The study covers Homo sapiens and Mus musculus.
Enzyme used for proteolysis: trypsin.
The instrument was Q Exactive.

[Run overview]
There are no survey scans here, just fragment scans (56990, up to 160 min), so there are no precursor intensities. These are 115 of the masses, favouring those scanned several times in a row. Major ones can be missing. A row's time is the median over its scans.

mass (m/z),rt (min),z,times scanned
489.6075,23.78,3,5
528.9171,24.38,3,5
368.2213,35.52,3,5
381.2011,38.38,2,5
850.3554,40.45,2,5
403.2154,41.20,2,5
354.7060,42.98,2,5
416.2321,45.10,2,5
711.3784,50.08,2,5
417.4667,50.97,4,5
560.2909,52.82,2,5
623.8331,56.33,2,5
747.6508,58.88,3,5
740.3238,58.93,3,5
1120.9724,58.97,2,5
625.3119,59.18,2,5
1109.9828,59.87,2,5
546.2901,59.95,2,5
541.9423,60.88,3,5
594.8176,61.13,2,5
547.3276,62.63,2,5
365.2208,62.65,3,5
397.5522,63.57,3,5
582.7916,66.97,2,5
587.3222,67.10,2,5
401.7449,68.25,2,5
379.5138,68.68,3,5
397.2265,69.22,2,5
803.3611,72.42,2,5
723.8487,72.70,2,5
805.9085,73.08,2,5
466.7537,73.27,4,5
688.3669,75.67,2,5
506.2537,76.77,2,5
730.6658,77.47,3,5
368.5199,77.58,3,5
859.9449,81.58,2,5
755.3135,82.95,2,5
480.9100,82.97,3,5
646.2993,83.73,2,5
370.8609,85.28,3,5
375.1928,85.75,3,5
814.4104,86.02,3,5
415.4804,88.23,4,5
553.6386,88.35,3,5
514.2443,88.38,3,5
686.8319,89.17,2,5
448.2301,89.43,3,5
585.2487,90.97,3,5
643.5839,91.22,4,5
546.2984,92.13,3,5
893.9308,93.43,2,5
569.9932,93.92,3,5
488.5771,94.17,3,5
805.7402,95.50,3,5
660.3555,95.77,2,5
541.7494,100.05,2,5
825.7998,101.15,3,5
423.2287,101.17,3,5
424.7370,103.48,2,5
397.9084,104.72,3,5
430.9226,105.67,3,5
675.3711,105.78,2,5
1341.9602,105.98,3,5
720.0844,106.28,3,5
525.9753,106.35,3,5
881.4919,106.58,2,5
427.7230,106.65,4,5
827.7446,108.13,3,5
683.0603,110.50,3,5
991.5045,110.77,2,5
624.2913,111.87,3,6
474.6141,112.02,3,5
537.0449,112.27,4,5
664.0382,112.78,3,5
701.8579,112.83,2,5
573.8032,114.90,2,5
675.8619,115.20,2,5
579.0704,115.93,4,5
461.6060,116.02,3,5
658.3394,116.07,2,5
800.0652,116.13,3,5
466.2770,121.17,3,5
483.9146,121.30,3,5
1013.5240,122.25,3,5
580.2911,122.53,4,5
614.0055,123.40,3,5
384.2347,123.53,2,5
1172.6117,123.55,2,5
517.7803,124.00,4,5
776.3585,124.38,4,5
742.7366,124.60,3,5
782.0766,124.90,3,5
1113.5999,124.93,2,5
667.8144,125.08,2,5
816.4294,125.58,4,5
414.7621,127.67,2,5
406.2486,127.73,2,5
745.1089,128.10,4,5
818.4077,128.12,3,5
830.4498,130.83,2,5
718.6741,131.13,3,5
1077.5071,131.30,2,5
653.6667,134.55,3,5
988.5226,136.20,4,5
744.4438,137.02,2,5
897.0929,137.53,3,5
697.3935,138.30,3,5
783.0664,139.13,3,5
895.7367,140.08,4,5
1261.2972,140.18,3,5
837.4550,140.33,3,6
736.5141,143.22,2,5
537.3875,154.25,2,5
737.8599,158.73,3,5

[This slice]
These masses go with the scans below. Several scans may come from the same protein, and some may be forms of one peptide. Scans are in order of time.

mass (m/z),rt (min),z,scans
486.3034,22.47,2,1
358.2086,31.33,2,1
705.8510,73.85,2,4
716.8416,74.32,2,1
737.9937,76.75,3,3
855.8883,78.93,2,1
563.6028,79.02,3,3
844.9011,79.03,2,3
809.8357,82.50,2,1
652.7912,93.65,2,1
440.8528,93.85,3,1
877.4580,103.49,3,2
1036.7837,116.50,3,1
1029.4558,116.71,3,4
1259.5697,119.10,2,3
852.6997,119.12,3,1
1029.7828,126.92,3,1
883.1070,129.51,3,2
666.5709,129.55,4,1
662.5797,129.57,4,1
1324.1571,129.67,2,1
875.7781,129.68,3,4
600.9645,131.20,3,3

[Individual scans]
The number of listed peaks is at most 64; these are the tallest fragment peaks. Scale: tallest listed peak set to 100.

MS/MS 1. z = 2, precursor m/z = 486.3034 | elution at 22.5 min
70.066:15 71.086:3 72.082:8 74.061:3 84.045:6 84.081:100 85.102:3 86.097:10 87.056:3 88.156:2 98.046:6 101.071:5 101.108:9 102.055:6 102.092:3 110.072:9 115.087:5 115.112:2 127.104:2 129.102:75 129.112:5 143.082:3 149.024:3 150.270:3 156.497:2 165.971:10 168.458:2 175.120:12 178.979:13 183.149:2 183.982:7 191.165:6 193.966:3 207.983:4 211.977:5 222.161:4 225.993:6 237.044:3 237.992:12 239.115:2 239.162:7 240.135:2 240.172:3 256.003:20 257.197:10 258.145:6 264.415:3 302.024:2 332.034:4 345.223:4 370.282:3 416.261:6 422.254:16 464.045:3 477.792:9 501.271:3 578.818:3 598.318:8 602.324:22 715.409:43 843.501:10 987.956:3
Fragment ions:
175.120  y1
345.223  y3
416.261  y4
602.324  y6
715.409  y7
843.501  y8
422.254  y8(2+)
257.197  b2
370.282  b3
240.172  b2-17
101.108  a1
477.792  precursor-17(2+)
72.082  imm. V
84.045  imm. E-18
84.081  imm. K-17
86.097  imm. L/I
102.055  imm. E
129.112  imm. R
Interpretation: KKLGEAAVR
ID confidence: almost certain
Source protein: Methylcrotonoyl-CoA carboxylase subunit alpha, mitochondrial (MCCC1, Q96RQ3)

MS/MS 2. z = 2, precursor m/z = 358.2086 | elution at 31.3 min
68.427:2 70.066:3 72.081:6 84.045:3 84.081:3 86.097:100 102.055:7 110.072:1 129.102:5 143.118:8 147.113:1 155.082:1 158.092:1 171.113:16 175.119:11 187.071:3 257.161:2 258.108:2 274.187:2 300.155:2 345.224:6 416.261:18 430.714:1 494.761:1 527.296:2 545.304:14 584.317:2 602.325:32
Compared with scan 1, the neutral mass is about 256.19 Da lighter. Shared peaks include that scan's y1, y3, y4 and y6.
Fragment ions:
175.119  y1
274.187  y2
345.224  y3
416.261  y4
545.304  y5
602.325  y6
171.113  b2
300.155  b3
158.092  y1-17
257.161  y2-17
527.296  y5-18
584.317  y6-18
143.118  a2
187.071  int(GE)
258.108  int(GEA)
72.081  imm. V
84.045  imm. E-18
86.097  imm. L/I
102.055  imm. E
Interpretation: LGEAAVR
ID confidence: almost certain
Source protein: Methylcrotonoyl-CoA carboxylase subunit alpha, mitochondrial (MCCC1, Q96RQ3)

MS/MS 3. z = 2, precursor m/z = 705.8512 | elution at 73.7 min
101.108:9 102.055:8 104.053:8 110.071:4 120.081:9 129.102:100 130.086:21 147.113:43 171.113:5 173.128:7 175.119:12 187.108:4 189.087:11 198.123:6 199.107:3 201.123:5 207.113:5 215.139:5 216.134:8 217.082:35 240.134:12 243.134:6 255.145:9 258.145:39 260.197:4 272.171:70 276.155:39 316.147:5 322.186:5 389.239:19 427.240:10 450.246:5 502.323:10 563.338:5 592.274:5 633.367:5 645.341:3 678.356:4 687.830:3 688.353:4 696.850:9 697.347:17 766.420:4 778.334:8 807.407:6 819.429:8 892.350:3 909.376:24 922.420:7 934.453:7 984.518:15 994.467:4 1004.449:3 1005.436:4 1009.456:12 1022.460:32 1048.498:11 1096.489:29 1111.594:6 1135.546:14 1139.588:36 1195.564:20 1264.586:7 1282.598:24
Fragment ions:
147.113  y1
276.155  y2
389.239  y3
502.323  y4
633.367  y5
819.429  y7
934.453  y8
1048.498  y9
1195.564  y10
1282.598  y11
216.134  b2
592.274  b5
778.334  b7
909.376  b8
1022.460  b9
1135.546  b10
1264.586  b11
129.102  y1-18
130.086  y1-17
258.145  y2-18
198.123  b2-18
199.107  b2-17
892.350  b8-17
1004.449  b9-18
1005.436  b9-17
101.108  a1
994.467  a9
696.850  precursor-18(2+)
215.139  int(IE-28)
243.134  int(IE)
102.055  imm. E
104.053  imm. M
120.081  imm. F
Interpretation: KSFNDDAMLIEK
ID confidence: almost certain
Source protein: Methylcrotonoyl-CoA carboxylase subunit alpha, mitochondrial (MCCC1, Q96RQ3)

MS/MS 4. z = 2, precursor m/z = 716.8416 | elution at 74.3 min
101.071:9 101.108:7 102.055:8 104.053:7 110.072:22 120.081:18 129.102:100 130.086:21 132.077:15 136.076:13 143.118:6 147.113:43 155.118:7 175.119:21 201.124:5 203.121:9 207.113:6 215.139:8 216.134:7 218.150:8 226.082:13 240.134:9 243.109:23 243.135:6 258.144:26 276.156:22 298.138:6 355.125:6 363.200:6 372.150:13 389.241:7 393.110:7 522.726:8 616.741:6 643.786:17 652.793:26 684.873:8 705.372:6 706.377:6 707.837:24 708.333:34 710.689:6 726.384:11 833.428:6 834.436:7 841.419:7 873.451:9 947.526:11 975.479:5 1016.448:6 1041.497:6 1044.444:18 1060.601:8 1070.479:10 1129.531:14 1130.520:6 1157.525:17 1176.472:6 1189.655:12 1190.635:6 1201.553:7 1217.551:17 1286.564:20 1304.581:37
Compared with scan 3, the neutral mass is about 21.98 Da heavier. Shared peaks include that scan's b2, y1, y2 and y3. Shifted by that mass: that scan's b9 to 1044.444, b10 to 1157.525, b11 to 1286.564, y7 to 841.419, y9 to 1070.479.
Fragment ions:
147.113  y1
276.156  y2
389.241  y3
841.419  y7
1070.479  y9
1217.551  y10
1304.581  y11
652.793  y11(2+)
216.134  b2
363.200  b3
1044.444  b9
522.726  b9(2+)
1157.525  b10
1286.564  b11
643.786  b11(2+)
129.102  y1-18
130.086  y1-17
258.144  y2-18
101.108  a1
1016.448  a9
1129.531  a10
707.837  precursor-18(2+)
708.333  precursor-17(2+)
215.139  int(IE-28)
243.135  int(IE)
102.055  imm. E
104.053  imm. M
120.081  imm. F
Interpretation: KSFNDDAMLIEK and a sodium ion in place of a proton (+21.982 Da), position not fixed by the fragments
ID confidence: highly likely
Source protein: Methylcrotonoyl-CoA carboxylase subunit alpha, mitochondrial (MCCC1, Q96RQ3)

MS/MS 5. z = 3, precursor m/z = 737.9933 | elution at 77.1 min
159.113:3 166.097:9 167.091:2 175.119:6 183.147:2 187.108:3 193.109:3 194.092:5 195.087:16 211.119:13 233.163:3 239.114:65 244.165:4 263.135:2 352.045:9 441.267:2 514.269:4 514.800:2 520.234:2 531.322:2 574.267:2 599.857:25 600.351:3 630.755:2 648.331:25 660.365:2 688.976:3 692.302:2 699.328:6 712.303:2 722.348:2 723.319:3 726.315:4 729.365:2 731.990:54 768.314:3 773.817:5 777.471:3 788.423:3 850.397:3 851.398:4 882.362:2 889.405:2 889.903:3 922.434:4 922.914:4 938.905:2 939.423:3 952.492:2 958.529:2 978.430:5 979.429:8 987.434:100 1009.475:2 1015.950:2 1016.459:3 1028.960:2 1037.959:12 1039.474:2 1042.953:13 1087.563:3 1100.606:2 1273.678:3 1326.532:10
Fragment ions:
520.234  y4
648.331  y5
850.397  y7
979.429  y8
768.314  y12(2+)
882.362  y14(2+)
938.905  y15(2+)
987.434  y16(2+)
1037.959  y17(2+)
692.302  y17(3+)
239.114  b2
978.430  y16-18(2+)
1028.960  y17-18(2+)
773.817  b13-18(2+)
211.119  a2
731.990  precursor-18(3+)
Interpretation: HTPLVEFEEEESDKRESE with a sodium ion in place of a proton (+21.982 Da); the site is not settled
ID confidence: highly likely
Source protein: Methylcrotonoyl-CoA carboxylase subunit alpha, mitochondrial (MCCC1, Q96RQ3)

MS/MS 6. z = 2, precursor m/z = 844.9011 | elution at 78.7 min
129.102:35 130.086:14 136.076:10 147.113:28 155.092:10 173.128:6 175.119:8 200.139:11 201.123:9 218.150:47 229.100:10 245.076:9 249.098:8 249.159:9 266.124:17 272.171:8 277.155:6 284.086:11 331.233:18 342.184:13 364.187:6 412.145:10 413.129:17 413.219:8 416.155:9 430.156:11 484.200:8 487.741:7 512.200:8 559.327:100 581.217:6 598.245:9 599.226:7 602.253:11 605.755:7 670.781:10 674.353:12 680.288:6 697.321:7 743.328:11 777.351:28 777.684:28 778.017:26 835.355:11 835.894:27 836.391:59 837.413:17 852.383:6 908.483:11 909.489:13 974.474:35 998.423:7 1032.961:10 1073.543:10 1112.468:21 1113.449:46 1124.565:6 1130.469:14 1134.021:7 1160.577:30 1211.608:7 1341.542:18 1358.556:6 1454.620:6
Fragment ions:
147.113  y1
218.150  y2
331.233  y3
559.327  y5
674.353  y6
837.413  y7
974.474  y8
487.741  y8(2+)
1073.543  y9
1160.577  y10
430.156  b4
852.383  b8
1130.469  b10
1358.556  b12
129.102  y1-18
130.086  y1-17
200.139  y2-18
201.123  y2-17
284.086  b3-17
412.145  b4-18
413.129  b4-17
512.200  b5-17
598.245  b6-18
599.226  b6-17
697.321  b7-18
835.355  b8-17
998.423  b9-17
1112.468  b10-18
1113.449  b10-17
605.755  b11-17(2+)
1341.542  b12-17
670.781  b12-18(2+)
1454.620  b13-17
835.894  precursor-18(2+)
836.391  precursor-17(2+)
229.100  int(PM)
245.076  int(DE)
342.184  int(PMI)
413.219  int(PMIA)
416.155  int(HYD)
136.076  imm. Y
Interpretation: QGDEVSVHYDPMIAK
ID confidence: almost certain
Source protein: Methylcrotonoyl-CoA carboxylase subunit alpha, mitochondrial (MCCC1, Q96RQ3)

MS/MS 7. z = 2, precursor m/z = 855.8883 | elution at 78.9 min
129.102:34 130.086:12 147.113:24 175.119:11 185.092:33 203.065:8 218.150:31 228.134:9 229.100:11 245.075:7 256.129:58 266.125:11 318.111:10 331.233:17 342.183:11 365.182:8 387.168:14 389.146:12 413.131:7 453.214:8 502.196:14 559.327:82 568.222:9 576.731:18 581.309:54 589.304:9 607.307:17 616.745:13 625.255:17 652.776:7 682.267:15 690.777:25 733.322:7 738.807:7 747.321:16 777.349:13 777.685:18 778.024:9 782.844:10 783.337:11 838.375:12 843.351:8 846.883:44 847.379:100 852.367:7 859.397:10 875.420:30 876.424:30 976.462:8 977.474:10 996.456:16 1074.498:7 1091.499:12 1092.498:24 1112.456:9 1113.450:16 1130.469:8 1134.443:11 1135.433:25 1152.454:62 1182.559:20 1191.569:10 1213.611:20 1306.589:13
Relative to scan 6, the neutral mass is about 21.97 Da heavier. The peaks in common include that scan's y1, y2, y3 and y5. Moved by the same mass: scan 6's b10 to 1152.454, y7 to 859.397, y8 to 996.456, y10 to 1182.559.
Fragment ions:
147.113  y1
218.150  y2
331.233  y3
559.327  y5
859.397  y7
996.456  y8
1182.559  y10
1152.454  b10
576.731  b10(2+)
625.255  b11(2+)
690.777  b12(2+)
747.321  b13(2+)
782.844  b14(2+)
129.102  y1-18
130.086  y1-17
413.131  b4-17
1134.443  b10-18
1135.433  b10-17
568.222  b10-17(2+)
616.745  b11-17(2+)
682.267  b12-17(2+)
738.807  b13-17(2+)
846.883  precursor-18(2+)
847.379  precursor-17(2+)
229.100  int(PM)
245.075  int(DE)
342.183  int(PMI)
Interpretation: QGDEVSVHYDPMIAK plus a sodium ion in place of a proton (+21.982 Da), site not determined
ID confidence: highly likely
Source protein: Methylcrotonoyl-CoA carboxylase subunit alpha, mitochondrial (MCCC1, Q96RQ3)

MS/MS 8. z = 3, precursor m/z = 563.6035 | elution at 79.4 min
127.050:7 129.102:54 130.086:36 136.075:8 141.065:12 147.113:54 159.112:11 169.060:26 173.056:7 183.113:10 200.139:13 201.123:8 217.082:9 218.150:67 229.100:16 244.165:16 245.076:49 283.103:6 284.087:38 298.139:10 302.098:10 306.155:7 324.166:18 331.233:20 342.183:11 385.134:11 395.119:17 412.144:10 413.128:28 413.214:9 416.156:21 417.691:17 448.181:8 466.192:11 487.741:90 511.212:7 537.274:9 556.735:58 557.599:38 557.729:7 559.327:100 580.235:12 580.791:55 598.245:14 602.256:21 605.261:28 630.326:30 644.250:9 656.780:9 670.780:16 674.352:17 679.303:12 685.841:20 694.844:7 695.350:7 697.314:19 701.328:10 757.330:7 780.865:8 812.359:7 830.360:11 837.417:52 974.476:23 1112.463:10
Same neutral mass as scan 6, in a different charge state. Recurring here: scan 6's y1, y2, y3, y5, y6, y7, y8 and y8(2+).
Fragment ions:
147.113  y1
218.150  y2
331.233  y3
559.327  y5
674.352  y6
837.417  y7
974.476  y8
487.741  y8(2+)
537.274  y9(2+)
580.791  y10(2+)
630.326  y11(2+)
694.844  y12(2+)
780.865  y14(2+)
129.102  y1-18
130.086  y1-17
200.139  y2-18
201.123  y2-17
685.841  y12-18(2+)
169.060  b2-17
283.103  b3-18
284.087  b3-17
412.144  b4-18
413.128  b4-17
511.212  b5-18
598.245  b6-18
697.314  b7-18
417.691  b8-18(2+)
1112.463  b10-18
556.735  b10-18(2+)
605.261  b11-18(2+)
670.780  b12-18(2+)
557.599  precursor-18(3+)
173.056  int(GD)
217.082  int(DE-28)
229.100  int(PM)
245.076  int(DE)
302.098  int(GDE)
306.155  int(SVH-18)
324.166  int(SVH)
342.183  int(PMI)
416.156  int(HYD)
136.075  imm. Y
695.350  y12(2+) M+1
Interpretation: QGDEVSVHYDPMIAK
ID confidence: almost certain
Source protein: Methylcrotonoyl-CoA carboxylase subunit alpha, mitochondrial (MCCC1, Q96RQ3)

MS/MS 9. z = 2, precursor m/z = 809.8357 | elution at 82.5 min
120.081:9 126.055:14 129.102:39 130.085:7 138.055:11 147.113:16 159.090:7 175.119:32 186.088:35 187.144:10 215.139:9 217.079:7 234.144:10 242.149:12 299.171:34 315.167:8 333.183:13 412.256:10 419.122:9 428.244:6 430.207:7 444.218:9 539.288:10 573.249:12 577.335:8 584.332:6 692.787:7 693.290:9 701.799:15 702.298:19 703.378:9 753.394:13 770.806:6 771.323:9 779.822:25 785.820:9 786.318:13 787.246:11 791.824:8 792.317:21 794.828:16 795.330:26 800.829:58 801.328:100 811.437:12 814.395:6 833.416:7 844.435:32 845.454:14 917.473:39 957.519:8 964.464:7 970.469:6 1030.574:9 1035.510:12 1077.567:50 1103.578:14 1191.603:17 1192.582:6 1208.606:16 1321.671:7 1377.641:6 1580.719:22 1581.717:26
Fragment ions: nothing assigned
Interpretation: none found

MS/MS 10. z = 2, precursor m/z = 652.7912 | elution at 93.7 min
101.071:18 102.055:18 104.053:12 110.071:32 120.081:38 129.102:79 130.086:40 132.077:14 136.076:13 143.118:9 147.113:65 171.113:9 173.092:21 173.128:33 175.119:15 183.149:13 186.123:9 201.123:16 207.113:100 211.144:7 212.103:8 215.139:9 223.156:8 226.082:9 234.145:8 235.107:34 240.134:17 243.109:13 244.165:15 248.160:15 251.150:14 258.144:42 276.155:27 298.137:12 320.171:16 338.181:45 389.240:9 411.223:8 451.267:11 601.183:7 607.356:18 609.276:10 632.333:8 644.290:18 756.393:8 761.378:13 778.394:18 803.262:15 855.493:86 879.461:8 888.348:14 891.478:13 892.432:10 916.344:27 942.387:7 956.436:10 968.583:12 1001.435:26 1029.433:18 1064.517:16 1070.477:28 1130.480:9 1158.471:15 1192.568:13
Compared with scan 4, this peptide measures about 128.10 Da lighter. Shared peaks include scan 4's y1, y2, y3 and y9. Moved by the same mass: scan 4's b9 to 916.344 (b8 here), b10 to 1029.433 (b9 here), b11 to 1158.471 (b10 here).
Fragment ions:
147.113  y1
276.155  y2
389.240  y3
956.436  y8
1070.477  y9
609.276  y10(2+)
235.107  b2
601.183  b5
803.262  b7
916.344  b8
1029.433  b9
1158.471  b10
129.102  y1-18
130.086  y1-17
258.144  y2-18
207.113  a2
888.348  a8
1001.435  a9
1130.480  a10
102.055  imm. E
104.053  imm. M
120.081  imm. F
Interpretation: SFNDDAMLIEK plus a sodium ion in place of a proton (+21.982 Da), site not determined
ID confidence: highly likely
Source protein: Methylcrotonoyl-CoA carboxylase subunit alpha, mitochondrial (MCCC1, Q96RQ3)

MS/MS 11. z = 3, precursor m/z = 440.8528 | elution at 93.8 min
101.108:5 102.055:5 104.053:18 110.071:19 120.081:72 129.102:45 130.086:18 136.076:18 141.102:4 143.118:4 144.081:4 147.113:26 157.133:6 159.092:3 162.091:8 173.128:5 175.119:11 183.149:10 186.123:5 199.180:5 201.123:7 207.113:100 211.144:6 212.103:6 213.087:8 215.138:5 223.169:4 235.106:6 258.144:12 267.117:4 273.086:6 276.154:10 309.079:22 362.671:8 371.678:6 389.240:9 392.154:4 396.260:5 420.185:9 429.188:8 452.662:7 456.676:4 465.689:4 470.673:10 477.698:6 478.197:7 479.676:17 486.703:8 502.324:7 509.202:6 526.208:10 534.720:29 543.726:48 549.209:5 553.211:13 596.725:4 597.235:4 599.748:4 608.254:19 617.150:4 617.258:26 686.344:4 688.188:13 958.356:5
Relative to scan 10, the neutral mass is about 15.97 Da heavier. Shared peaks include that scan's b2, y1, y2 and y3. Moved by the same mass, divided by the ion's charge: that scan's b5 to 617.150, y10(2+) to 617.258.
Fragment ions:
147.113  y1
276.154  y2
389.240  y3
502.324  y4
429.188  y7(2+)
486.703  y8(2+)
543.726  y9(2+)
617.258  y10(2+)
235.106  b2
617.150  b5
688.188  b6
129.102  y1-18
130.086  y1-17
258.144  y2-18
420.185  y7-18(2+)
477.698  y8-18(2+)
534.720  y9-18(2+)
608.254  y10-18(2+)
207.113  a2
101.108  imm. K
102.055  imm. E
104.053  imm. M
120.081  imm. F
478.197  y8-18(2+) M+1
Interpretation: SFNDDAMLIEK with a calcium ion in place of two protons (+37.947 Da); the site is not settled
ID confidence: highly likely
Source protein: Methylcrotonoyl-CoA carboxylase subunit alpha, mitochondrial (MCCC1, Q96RQ3)

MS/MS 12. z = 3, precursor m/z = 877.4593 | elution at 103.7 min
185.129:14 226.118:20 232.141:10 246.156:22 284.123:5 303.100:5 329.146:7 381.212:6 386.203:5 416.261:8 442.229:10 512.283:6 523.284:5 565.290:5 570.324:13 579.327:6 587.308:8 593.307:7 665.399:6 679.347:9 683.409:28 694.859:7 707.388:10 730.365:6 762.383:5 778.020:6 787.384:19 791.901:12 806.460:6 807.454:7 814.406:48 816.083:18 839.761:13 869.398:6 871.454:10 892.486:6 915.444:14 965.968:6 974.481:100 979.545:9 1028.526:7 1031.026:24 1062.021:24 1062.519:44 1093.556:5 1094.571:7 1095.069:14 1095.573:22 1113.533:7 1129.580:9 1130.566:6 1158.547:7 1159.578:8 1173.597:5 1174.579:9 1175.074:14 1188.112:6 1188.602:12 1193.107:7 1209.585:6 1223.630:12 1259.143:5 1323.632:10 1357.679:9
Fragment ions:
246.156  y2
593.307  y5
730.365  y6
787.384  y7
915.444  y8
1028.526  y9
1129.580  y10
565.290  y10(2+)
974.481  y17(2+)
1031.026  y18(2+)
1095.069  y19(2+)
1159.578  y20(2+)
1188.112  y21(2+)
1223.630  y22(2+)
816.083  y22(3+)
1259.143  y23(2+)
839.761  y23(3+)
185.129  b2
442.229  b5
570.324  b6
683.409  b7
694.859  b13(2+)
1193.107  b22(2+)
965.968  y17-17(2+)
665.399  b7-18
871.454  precursor-18(3+)
329.146  int(AAGE)
386.203  int(AGEK)
1095.573  y19(2+) M+1
Interpretation: IAAGEKIPLSQEEITLQGHAFEAR, carrying a sodium ion in place of a proton (+21.982 Da) at an undetermined site
ID confidence: highly likely
Source protein: Methylcrotonoyl-CoA carboxylase subunit alpha, mitochondrial (MCCC1, Q96RQ3)

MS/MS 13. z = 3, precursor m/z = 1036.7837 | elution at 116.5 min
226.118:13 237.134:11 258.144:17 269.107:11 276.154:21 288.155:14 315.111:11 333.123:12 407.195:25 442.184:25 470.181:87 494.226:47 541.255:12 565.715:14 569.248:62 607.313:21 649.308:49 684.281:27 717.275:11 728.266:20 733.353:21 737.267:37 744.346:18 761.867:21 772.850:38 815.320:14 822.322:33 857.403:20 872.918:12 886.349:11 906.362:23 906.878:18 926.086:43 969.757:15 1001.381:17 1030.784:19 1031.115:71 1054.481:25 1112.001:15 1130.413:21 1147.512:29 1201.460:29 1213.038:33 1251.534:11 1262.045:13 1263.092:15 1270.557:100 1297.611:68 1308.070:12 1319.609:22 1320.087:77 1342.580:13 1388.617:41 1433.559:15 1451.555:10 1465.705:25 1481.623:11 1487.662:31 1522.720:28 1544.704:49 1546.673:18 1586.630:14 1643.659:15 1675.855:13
Fragment ions: nothing assigned
Interpretation: unassigned

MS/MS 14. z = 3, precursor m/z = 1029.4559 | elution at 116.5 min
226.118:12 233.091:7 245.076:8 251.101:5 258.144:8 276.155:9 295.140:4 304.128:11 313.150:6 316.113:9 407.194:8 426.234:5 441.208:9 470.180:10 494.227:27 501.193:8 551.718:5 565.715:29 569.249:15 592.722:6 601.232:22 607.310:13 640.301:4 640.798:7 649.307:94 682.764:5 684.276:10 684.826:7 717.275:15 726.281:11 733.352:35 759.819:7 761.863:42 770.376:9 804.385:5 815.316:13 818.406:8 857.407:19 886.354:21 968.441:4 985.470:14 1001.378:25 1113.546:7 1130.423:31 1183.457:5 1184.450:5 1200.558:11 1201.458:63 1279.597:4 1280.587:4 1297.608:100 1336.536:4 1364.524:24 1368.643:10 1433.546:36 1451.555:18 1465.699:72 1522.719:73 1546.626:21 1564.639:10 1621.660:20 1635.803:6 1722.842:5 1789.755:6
Fragment ions:
276.155  y2
407.194  y3
494.227  y4
607.310  y5
770.376  y6
857.407  y7
985.470  y8
1200.558  y10
1297.608  y11
649.307  y11(2+)
1368.643  y12
684.826  y12(2+)
1465.699  y13
733.352  y13(2+)
1522.719  y14
761.863  y14(2+)
1635.803  y15
818.406  y15(2+)
1722.842  y16
470.180  b4
569.249  b5
684.276  b6
815.316  b7
886.354  b8
1001.378  b9
501.193  b9(2+)
1130.423  b10
565.715  b10(2+)
1201.458  b11
601.232  b11(2+)
1364.524  b12
682.764  b12(2+)
1451.555  b13
726.281  b13(2+)
1564.639  b14
1621.660  b15
1789.755  b17
258.144  y2-18
968.441  y8-17
1279.597  y11-18
1280.587  y11-17
640.301  y11-18(2+)
640.798  y11-17(2+)
1183.457  b11-18
592.722  b11-17(2+)
1433.546  b13-18
717.275  b13-18(2+)
1546.626  b14-18
1336.536  a12
226.118  int(GPA)
233.091  int(YS-18)
245.076  int(DE)
251.101  int(YS)
295.140  int(PSQ-18)
313.150  int(PSQ)
316.113  int(ADE)
441.208  int(PSQQ)
1184.450  b11-18 M+1
Interpretation: NSMHVDMADEAYSIGPAPSQQSYLSMEK
ID confidence: highly likely
Source protein: Methylcrotonoyl-CoA carboxylase subunit alpha, mitochondrial (MCCC1, Q96RQ3)

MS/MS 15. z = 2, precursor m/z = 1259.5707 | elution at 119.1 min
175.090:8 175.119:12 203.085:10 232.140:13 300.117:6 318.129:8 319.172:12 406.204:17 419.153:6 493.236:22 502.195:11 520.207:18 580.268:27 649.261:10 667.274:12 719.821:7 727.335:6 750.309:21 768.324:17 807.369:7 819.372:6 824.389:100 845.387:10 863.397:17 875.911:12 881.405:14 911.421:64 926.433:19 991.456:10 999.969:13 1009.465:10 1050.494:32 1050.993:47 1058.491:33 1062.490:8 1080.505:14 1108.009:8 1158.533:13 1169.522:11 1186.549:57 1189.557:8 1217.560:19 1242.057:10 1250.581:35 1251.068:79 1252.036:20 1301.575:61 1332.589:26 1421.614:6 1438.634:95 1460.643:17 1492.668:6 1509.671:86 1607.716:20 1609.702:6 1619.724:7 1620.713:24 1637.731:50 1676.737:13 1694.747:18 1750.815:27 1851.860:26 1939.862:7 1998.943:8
Fragment ions:
175.119  y1
232.140  y2
319.172  y3
406.204  y4
493.236  y5
580.268  y6
727.335  y7
824.389  y8
911.421  y9
1058.491  y10
1186.549  y11
1301.575  y12
1438.634  y13
719.821  y13(2+)
1509.671  y14
1637.731  y15
819.372  y15(2+)
1750.815  y16
875.911  y16(2+)
1851.860  y17
926.433  y17(2+)
1998.943  y18
999.969  y18(2+)
1050.494  y19(2+)
1108.009  y20(2+)
1158.533  y21(2+)
203.085  b2
520.207  b5
667.274  b6
768.324  b7
881.405  b8
1009.465  b9
1080.505  b10
1217.560  b11
1332.589  b12
1460.643  b13
1607.716  b14
1694.747  b15
807.369  y8-17
1169.522  y11-17
1421.614  y13-17
1619.724  y15-18
1620.713  y15-17
502.195  b5-18
649.261  b6-18
750.309  b7-18
863.397  b8-18
991.456  b9-18
1062.490  b10-18
1676.737  b15-18
175.090  a2
300.117  int(TDT-18)
318.129  int(TDT)
1050.993  y19(2+) M+1
Interpretation: AMTDTFTLQAHDQFSPFSSSSGR
ID confidence: almost certain
Source protein: Methylcrotonoyl-CoA carboxylase subunit alpha, mitochondrial (MCCC1, Q96RQ3)

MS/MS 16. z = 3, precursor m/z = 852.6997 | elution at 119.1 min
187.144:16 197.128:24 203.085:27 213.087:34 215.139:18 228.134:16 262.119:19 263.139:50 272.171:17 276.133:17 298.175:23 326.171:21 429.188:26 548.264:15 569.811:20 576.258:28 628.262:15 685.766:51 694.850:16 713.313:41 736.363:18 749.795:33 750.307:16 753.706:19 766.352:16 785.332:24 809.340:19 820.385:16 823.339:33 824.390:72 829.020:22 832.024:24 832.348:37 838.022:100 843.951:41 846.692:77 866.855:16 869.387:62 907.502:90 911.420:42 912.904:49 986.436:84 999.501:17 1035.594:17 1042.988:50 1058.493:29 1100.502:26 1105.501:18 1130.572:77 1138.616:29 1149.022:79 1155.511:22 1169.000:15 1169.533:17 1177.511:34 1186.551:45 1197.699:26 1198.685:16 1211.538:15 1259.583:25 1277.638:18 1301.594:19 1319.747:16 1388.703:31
Fragment ions:
824.390  y8
911.420  y9
1058.493  y10
1186.551  y11
1177.511  y21(2+)
829.020  y22(3+)
203.085  b2
628.262  b11(2+)
749.795  b13(2+)
823.339  b14(2+)
866.855  b15(2+)
1169.533  y11-17
1169.000  y21-17(2+)
276.133  a3
846.692  precursor-18(3+)
Interpretation: AMTDTFTLQAHDQFSPFSSSSGR with a potassium ion in place of a proton (+37.956 Da); the site is not settled
ID confidence: about even
Source protein: Methylcrotonoyl-CoA carboxylase subunit alpha, mitochondrial (MCCC1, Q96RQ3), if the peptide is right

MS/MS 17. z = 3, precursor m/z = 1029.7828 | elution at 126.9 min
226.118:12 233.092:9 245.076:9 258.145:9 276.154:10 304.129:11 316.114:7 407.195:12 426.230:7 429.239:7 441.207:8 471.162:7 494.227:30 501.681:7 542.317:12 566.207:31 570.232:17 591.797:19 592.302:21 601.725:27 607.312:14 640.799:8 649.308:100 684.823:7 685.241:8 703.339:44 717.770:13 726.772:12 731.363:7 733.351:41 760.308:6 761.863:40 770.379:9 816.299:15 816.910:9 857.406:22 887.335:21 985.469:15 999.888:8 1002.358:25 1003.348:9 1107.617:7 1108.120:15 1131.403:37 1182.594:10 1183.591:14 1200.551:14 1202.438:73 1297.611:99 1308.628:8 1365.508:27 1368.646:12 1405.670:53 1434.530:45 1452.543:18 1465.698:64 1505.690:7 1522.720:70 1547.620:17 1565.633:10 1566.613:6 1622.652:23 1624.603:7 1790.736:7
Compared with scan 14, this peptide measures about 0.98 Da heavier. Recurring here: scan 14's y11, y11(2+), y12, y12(2+), y13, y13(2+), y14 and y14(2+). Shifted by that mass: that scan's b4 to 471.162, b5 to 570.232, b7 to 816.299, b8 to 887.335, b9 to 1002.358.
Fragment ions:
276.154  y2
407.195  y3
494.227  y4
607.312  y5
770.379  y6
857.406  y7
985.469  y8
1200.551  y10
1297.611  y11
649.308  y11(2+)
1368.646  y12
684.823  y12(2+)
1465.698  y13
733.351  y13(2+)
1522.720  y14
761.863  y14(2+)
471.162  b4
570.232  b5
816.299  b7
887.335  b8
1002.358  b9
501.681  b9(2+)
1131.403  b10
566.207  b10(2+)
1202.438  b11
601.725  b11(2+)
1365.508  b12
1452.543  b13
726.772  b13(2+)
1565.633  b14
1622.652  b15
1790.736  b17
258.145  y2-18
640.799  y11-17(2+)
1505.690  y14-17
1434.530  b13-18
717.770  b13-18(2+)
1547.620  b14-18
226.118  int(GPA)
245.076  int(DE)
316.114  int(ADE)
441.207  int(PSQQ)
Interpretation: N(deam)SMHVDMADEAYSIGPAPSQQSYLSMEK
ID confidence: highly likely
Source protein: Methylcrotonoyl-CoA carboxylase subunit alpha, mitochondrial (MCCC1, Q96RQ3)

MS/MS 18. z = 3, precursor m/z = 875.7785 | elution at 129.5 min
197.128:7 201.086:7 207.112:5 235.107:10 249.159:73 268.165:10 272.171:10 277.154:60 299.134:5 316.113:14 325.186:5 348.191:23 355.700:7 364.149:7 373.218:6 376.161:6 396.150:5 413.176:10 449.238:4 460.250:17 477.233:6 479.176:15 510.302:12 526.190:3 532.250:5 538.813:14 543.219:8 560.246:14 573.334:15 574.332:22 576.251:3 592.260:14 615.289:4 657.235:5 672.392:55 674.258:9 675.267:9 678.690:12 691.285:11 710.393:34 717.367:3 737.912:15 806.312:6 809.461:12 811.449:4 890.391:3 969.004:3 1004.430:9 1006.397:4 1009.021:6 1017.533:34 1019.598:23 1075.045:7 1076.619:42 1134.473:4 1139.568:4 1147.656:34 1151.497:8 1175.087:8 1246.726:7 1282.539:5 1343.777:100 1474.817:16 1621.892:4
Fragment ions:
272.171  y2
373.218  y3
460.250  y4
573.334  y5
710.393  y6
355.700  y6(2+)
809.461  y7
1019.598  y9
510.302  y9(2+)
1076.619  y10
538.813  y10(2+)
1147.656  y11
574.332  y11(2+)
1246.726  y12
1343.777  y13
672.392  y13(2+)
1474.817  y14
737.912  y14(2+)
1621.892  y15
811.449  y15(2+)
969.004  y18(2+)
1017.533  y19(2+)
1075.045  y20(2+)
1139.568  y21(2+)
1175.087  y22(2+)
277.154  b2
348.191  b3
477.233  b4
592.260  b5
890.391  b8
1004.430  b9
1151.497  b10
1282.539  b11
1009.021  y19-17(2+)
1134.473  b10-17
249.159  a2
449.238  a4
197.128  int(PV)
201.086  int(AE)
207.112  int(YA-28)
235.107  int(YA)
268.165  int(PVA)
299.134  int(PSN)
316.113  int(AED)
325.186  int(PVAG)
364.149  int(YAE)
376.161  int(NNF)
413.176  int(PSNN)
479.176  int(YAED)
560.246  int(PSNNF)
691.285  int(PSNNFM)
Interpretation: IYAEDPSNNFMPVAGPLVHLSTPR
ID confidence: almost certain
Source protein: Methylcrotonoyl-CoA carboxylase subunit alpha, mitochondrial (MCCC1, Q96RQ3)

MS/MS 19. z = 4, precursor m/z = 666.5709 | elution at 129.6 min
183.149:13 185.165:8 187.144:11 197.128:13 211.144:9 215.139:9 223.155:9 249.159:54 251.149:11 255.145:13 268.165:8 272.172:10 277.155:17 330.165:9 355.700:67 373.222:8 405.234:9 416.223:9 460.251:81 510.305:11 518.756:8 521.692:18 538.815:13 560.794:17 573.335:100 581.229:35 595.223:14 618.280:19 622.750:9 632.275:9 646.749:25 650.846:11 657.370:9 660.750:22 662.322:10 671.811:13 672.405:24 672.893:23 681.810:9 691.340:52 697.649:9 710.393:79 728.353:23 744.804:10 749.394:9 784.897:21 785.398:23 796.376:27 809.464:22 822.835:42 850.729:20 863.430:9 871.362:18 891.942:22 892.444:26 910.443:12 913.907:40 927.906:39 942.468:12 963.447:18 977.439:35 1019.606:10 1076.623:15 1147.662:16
Relative to scan 18, the neutral mass is about 37.94 Da heavier. Recurring here: that scan's y6, y6(2+), y7, y9, y9(2+), y10, y10(2+) and y11.
Fragment ions:
272.172  y2
373.222  y3
460.251  y4
573.335  y5
710.393  y6
355.700  y6(2+)
809.464  y7
405.234  y7(2+)
1019.606  y9
510.305  y9(2+)
1076.623  y10
538.815  y10(2+)
1147.662  y11
796.376  y22(3+)
850.729  y23(3+)
277.155  b2
255.145  y2-17
249.159  a2
662.322  precursor-17(4+)
183.149  int(PL-28)
197.128  int(PV)
211.144  int(PL)
223.155  int(HL-28)
251.149  int(HL)
268.165  int(PVA)
Interpretation: IYAEDPSNNFMPVAGPLVHLSTPR + a calcium ion in place of two protons (+37.947 Da) (site open)
ID confidence: highly likely
Source protein: Methylcrotonoyl-CoA carboxylase subunit alpha, mitochondrial (MCCC1, Q96RQ3)

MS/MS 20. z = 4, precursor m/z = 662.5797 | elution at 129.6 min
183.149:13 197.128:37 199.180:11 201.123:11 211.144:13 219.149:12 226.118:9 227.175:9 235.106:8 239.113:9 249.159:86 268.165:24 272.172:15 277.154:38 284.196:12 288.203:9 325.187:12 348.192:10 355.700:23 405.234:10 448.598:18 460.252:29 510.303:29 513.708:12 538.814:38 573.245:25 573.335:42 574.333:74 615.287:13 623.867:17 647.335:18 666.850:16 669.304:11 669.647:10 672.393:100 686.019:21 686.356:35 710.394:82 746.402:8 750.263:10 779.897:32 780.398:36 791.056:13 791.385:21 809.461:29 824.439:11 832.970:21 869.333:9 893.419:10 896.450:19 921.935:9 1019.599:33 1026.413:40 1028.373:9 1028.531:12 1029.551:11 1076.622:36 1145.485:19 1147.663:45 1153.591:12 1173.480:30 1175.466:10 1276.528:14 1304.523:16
Fragment ions: nothing assigned
Interpretation: not identified

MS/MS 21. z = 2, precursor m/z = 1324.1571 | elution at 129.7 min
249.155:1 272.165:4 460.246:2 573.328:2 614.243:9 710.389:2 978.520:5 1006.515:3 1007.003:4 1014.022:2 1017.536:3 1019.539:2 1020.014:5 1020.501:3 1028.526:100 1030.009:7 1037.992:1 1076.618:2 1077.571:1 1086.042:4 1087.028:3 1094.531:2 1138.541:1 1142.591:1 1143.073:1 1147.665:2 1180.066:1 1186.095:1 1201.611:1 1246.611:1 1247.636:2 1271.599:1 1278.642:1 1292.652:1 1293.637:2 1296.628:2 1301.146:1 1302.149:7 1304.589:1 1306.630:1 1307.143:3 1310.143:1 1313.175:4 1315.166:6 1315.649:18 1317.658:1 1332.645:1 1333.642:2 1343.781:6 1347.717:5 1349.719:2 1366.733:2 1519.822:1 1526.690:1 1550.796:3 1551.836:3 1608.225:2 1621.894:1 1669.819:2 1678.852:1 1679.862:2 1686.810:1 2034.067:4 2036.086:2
Fragment ions:
460.246  y4
573.328  y5
710.389  y6
1076.618  y10
1147.665  y11
1343.781  y13
1621.894  y15
2034.067  y19
1017.536  y19(2+)
1186.095  y22(2+)
614.243  b5
1037.992  b19(2+)
1094.531  b20(2+)
1180.066  b22-17(2+)
249.155  a2
1315.166  precursor-18(2+)
1315.649  precursor-17(2+)
Interpretation: IYAEDPSNNFMPVAGPLVHLSTPR plus a sodium ion in place of a proton (+21.982 Da), site not determined
ID confidence: about even
Source protein: Methylcrotonoyl-CoA carboxylase subunit alpha, mitochondrial (MCCC1, Q96RQ3), if the peptide is right

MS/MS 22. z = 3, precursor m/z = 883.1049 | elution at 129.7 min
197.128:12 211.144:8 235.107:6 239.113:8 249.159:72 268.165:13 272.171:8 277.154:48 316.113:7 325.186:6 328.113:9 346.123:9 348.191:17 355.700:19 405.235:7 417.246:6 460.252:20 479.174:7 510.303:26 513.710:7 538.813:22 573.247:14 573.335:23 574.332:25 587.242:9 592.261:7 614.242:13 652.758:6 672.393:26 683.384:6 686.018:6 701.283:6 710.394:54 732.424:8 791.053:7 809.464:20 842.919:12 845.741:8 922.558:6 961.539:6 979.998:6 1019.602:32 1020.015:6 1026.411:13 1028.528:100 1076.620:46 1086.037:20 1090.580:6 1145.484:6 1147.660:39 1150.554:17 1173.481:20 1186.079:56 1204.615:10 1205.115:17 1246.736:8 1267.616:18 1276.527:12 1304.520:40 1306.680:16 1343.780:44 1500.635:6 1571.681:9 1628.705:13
Fragment ions: nothing assigned
Interpretation: no peptide assigned

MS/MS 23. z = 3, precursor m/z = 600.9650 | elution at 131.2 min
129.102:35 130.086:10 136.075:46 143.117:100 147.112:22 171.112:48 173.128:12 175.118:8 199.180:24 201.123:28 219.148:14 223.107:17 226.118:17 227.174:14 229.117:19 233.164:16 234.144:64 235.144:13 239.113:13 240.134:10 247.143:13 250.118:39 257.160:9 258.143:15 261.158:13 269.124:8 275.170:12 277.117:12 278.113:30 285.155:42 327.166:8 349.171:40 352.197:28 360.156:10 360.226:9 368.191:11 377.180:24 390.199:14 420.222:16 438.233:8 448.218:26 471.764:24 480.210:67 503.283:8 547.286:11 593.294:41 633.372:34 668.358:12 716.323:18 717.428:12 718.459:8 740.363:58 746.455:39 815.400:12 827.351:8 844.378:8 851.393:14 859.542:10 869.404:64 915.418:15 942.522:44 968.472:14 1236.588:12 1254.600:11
Fragment ions:
147.112  y1
234.144  y2
349.171  y3
480.210  y4
593.294  y5
740.363  y6
869.404  y7
968.472  y8
1254.600  y12
171.112  b2
285.155  b3
448.218  b4
547.286  b5
129.102  y1-18
130.086  y1-17
851.393  y7-18
1236.588  y12-18
815.400  b9-18
143.117  a2
257.160  a3
420.222  a4
173.128  int(TV-28)
201.123  int(TV)
229.117  int(VE)
233.164  int(FI-28)
240.134  int(GTV-18)
250.118  int(NY-28)
258.143  int(GTV)
261.158  int(FI)
277.117  int(EF)
278.113  int(NY)
360.156  int(IMD)
377.180  int(VNY)
390.199  int(EFI)
136.075  imm. Y
Interpretation: AVNYVGAGTVEFIMDSK
ID confidence: almost certain
Source protein: Methylcrotonoyl-CoA carboxylase subunit alpha, mitochondrial (MCCC1, Q96RQ3)

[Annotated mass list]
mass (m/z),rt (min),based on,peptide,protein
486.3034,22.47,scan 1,KKLGEAAVR,MCCC1
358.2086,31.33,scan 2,LGEAAVR,MCCC1
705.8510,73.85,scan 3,KSFNDDAMLIEK,MCCC1
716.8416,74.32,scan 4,"KSFNDDAMLIEK plus a sodium ion in place of a proton (+21.982 Da), site not determined",MCCC1
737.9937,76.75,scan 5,"HTPLVEFEEEESDKRESE plus a sodium ion in place of a proton (+21.982 Da), site not determined",MCCC1
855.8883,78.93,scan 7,QGDEVSVHYDPMIAK with a sodium ion in place of a proton (+21.982 Da); the site is not settled,MCCC1
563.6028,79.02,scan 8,QGDEVSVHYDPMIAK,MCCC1
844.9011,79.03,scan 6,QGDEVSVHYDPMIAK,MCCC1
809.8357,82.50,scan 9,unassigned,-
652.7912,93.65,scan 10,"SFNDDAMLIEK plus a sodium ion in place of a proton (+21.982 Da), site not determined",MCCC1
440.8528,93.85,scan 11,SFNDDAMLIEK + a calcium ion in place of two protons (+37.947 Da) (site open),MCCC1
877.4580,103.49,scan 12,IAAGEKIPLSQEEITLQGHAFEAR + a sodium ion in place of a proton (+21.982 Da) (site open),MCCC1
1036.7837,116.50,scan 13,unassigned,-
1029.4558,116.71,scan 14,NSMHVDMADEAYSIGPAPSQQSYLSMEK,MCCC1
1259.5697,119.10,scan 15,AMTDTFTLQAHDQFSPFSSSSGR,MCCC1
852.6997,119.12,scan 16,AMTDTFTLQAHDQFSPFSSSSGR + a potassium ion in place of a proton (+37.956 Da) (site open) (only a guess),"MCCC1, if the peptide is right"
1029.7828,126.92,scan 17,N(deam)SMHVDMADEAYSIGPAPSQQSYLSMEK,MCCC1
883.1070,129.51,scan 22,unassigned,-
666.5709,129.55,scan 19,"IYAEDPSNNFMPVAGPLVHLSTPR, carrying a calcium ion in place of two protons (+37.947 Da) at an undetermined site",MCCC1
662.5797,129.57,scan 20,unassigned,-
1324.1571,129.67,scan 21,"IYAEDPSNNFMPVAGPLVHLSTPR and a sodium ion in place of a proton (+21.982 Da), position not fixed by the fragments (only a guess)","MCCC1, if the peptide is right"
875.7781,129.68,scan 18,IYAEDPSNNFMPVAGPLVHLSTPR,MCCC1
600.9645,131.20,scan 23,AVNYVGAGTVEFIMDSK,MCCC1

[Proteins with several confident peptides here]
- Scans 1, 2, 3, 4, 5, 6, 7, 8, 10, 11, 12, 14, 15, 17, 18, 19 and 23: 11 peptides of Methylcrotonoyl-CoA carboxylase subunit alpha, mitochondrial (MCCC1, Q96RQ3). These scans cover residues 85-112, 237-248, 300-308, 312-328, 362-409, 422-436, 521-543 and 708-725 of its 725 residues. Scans 16 and 21 may belong here too.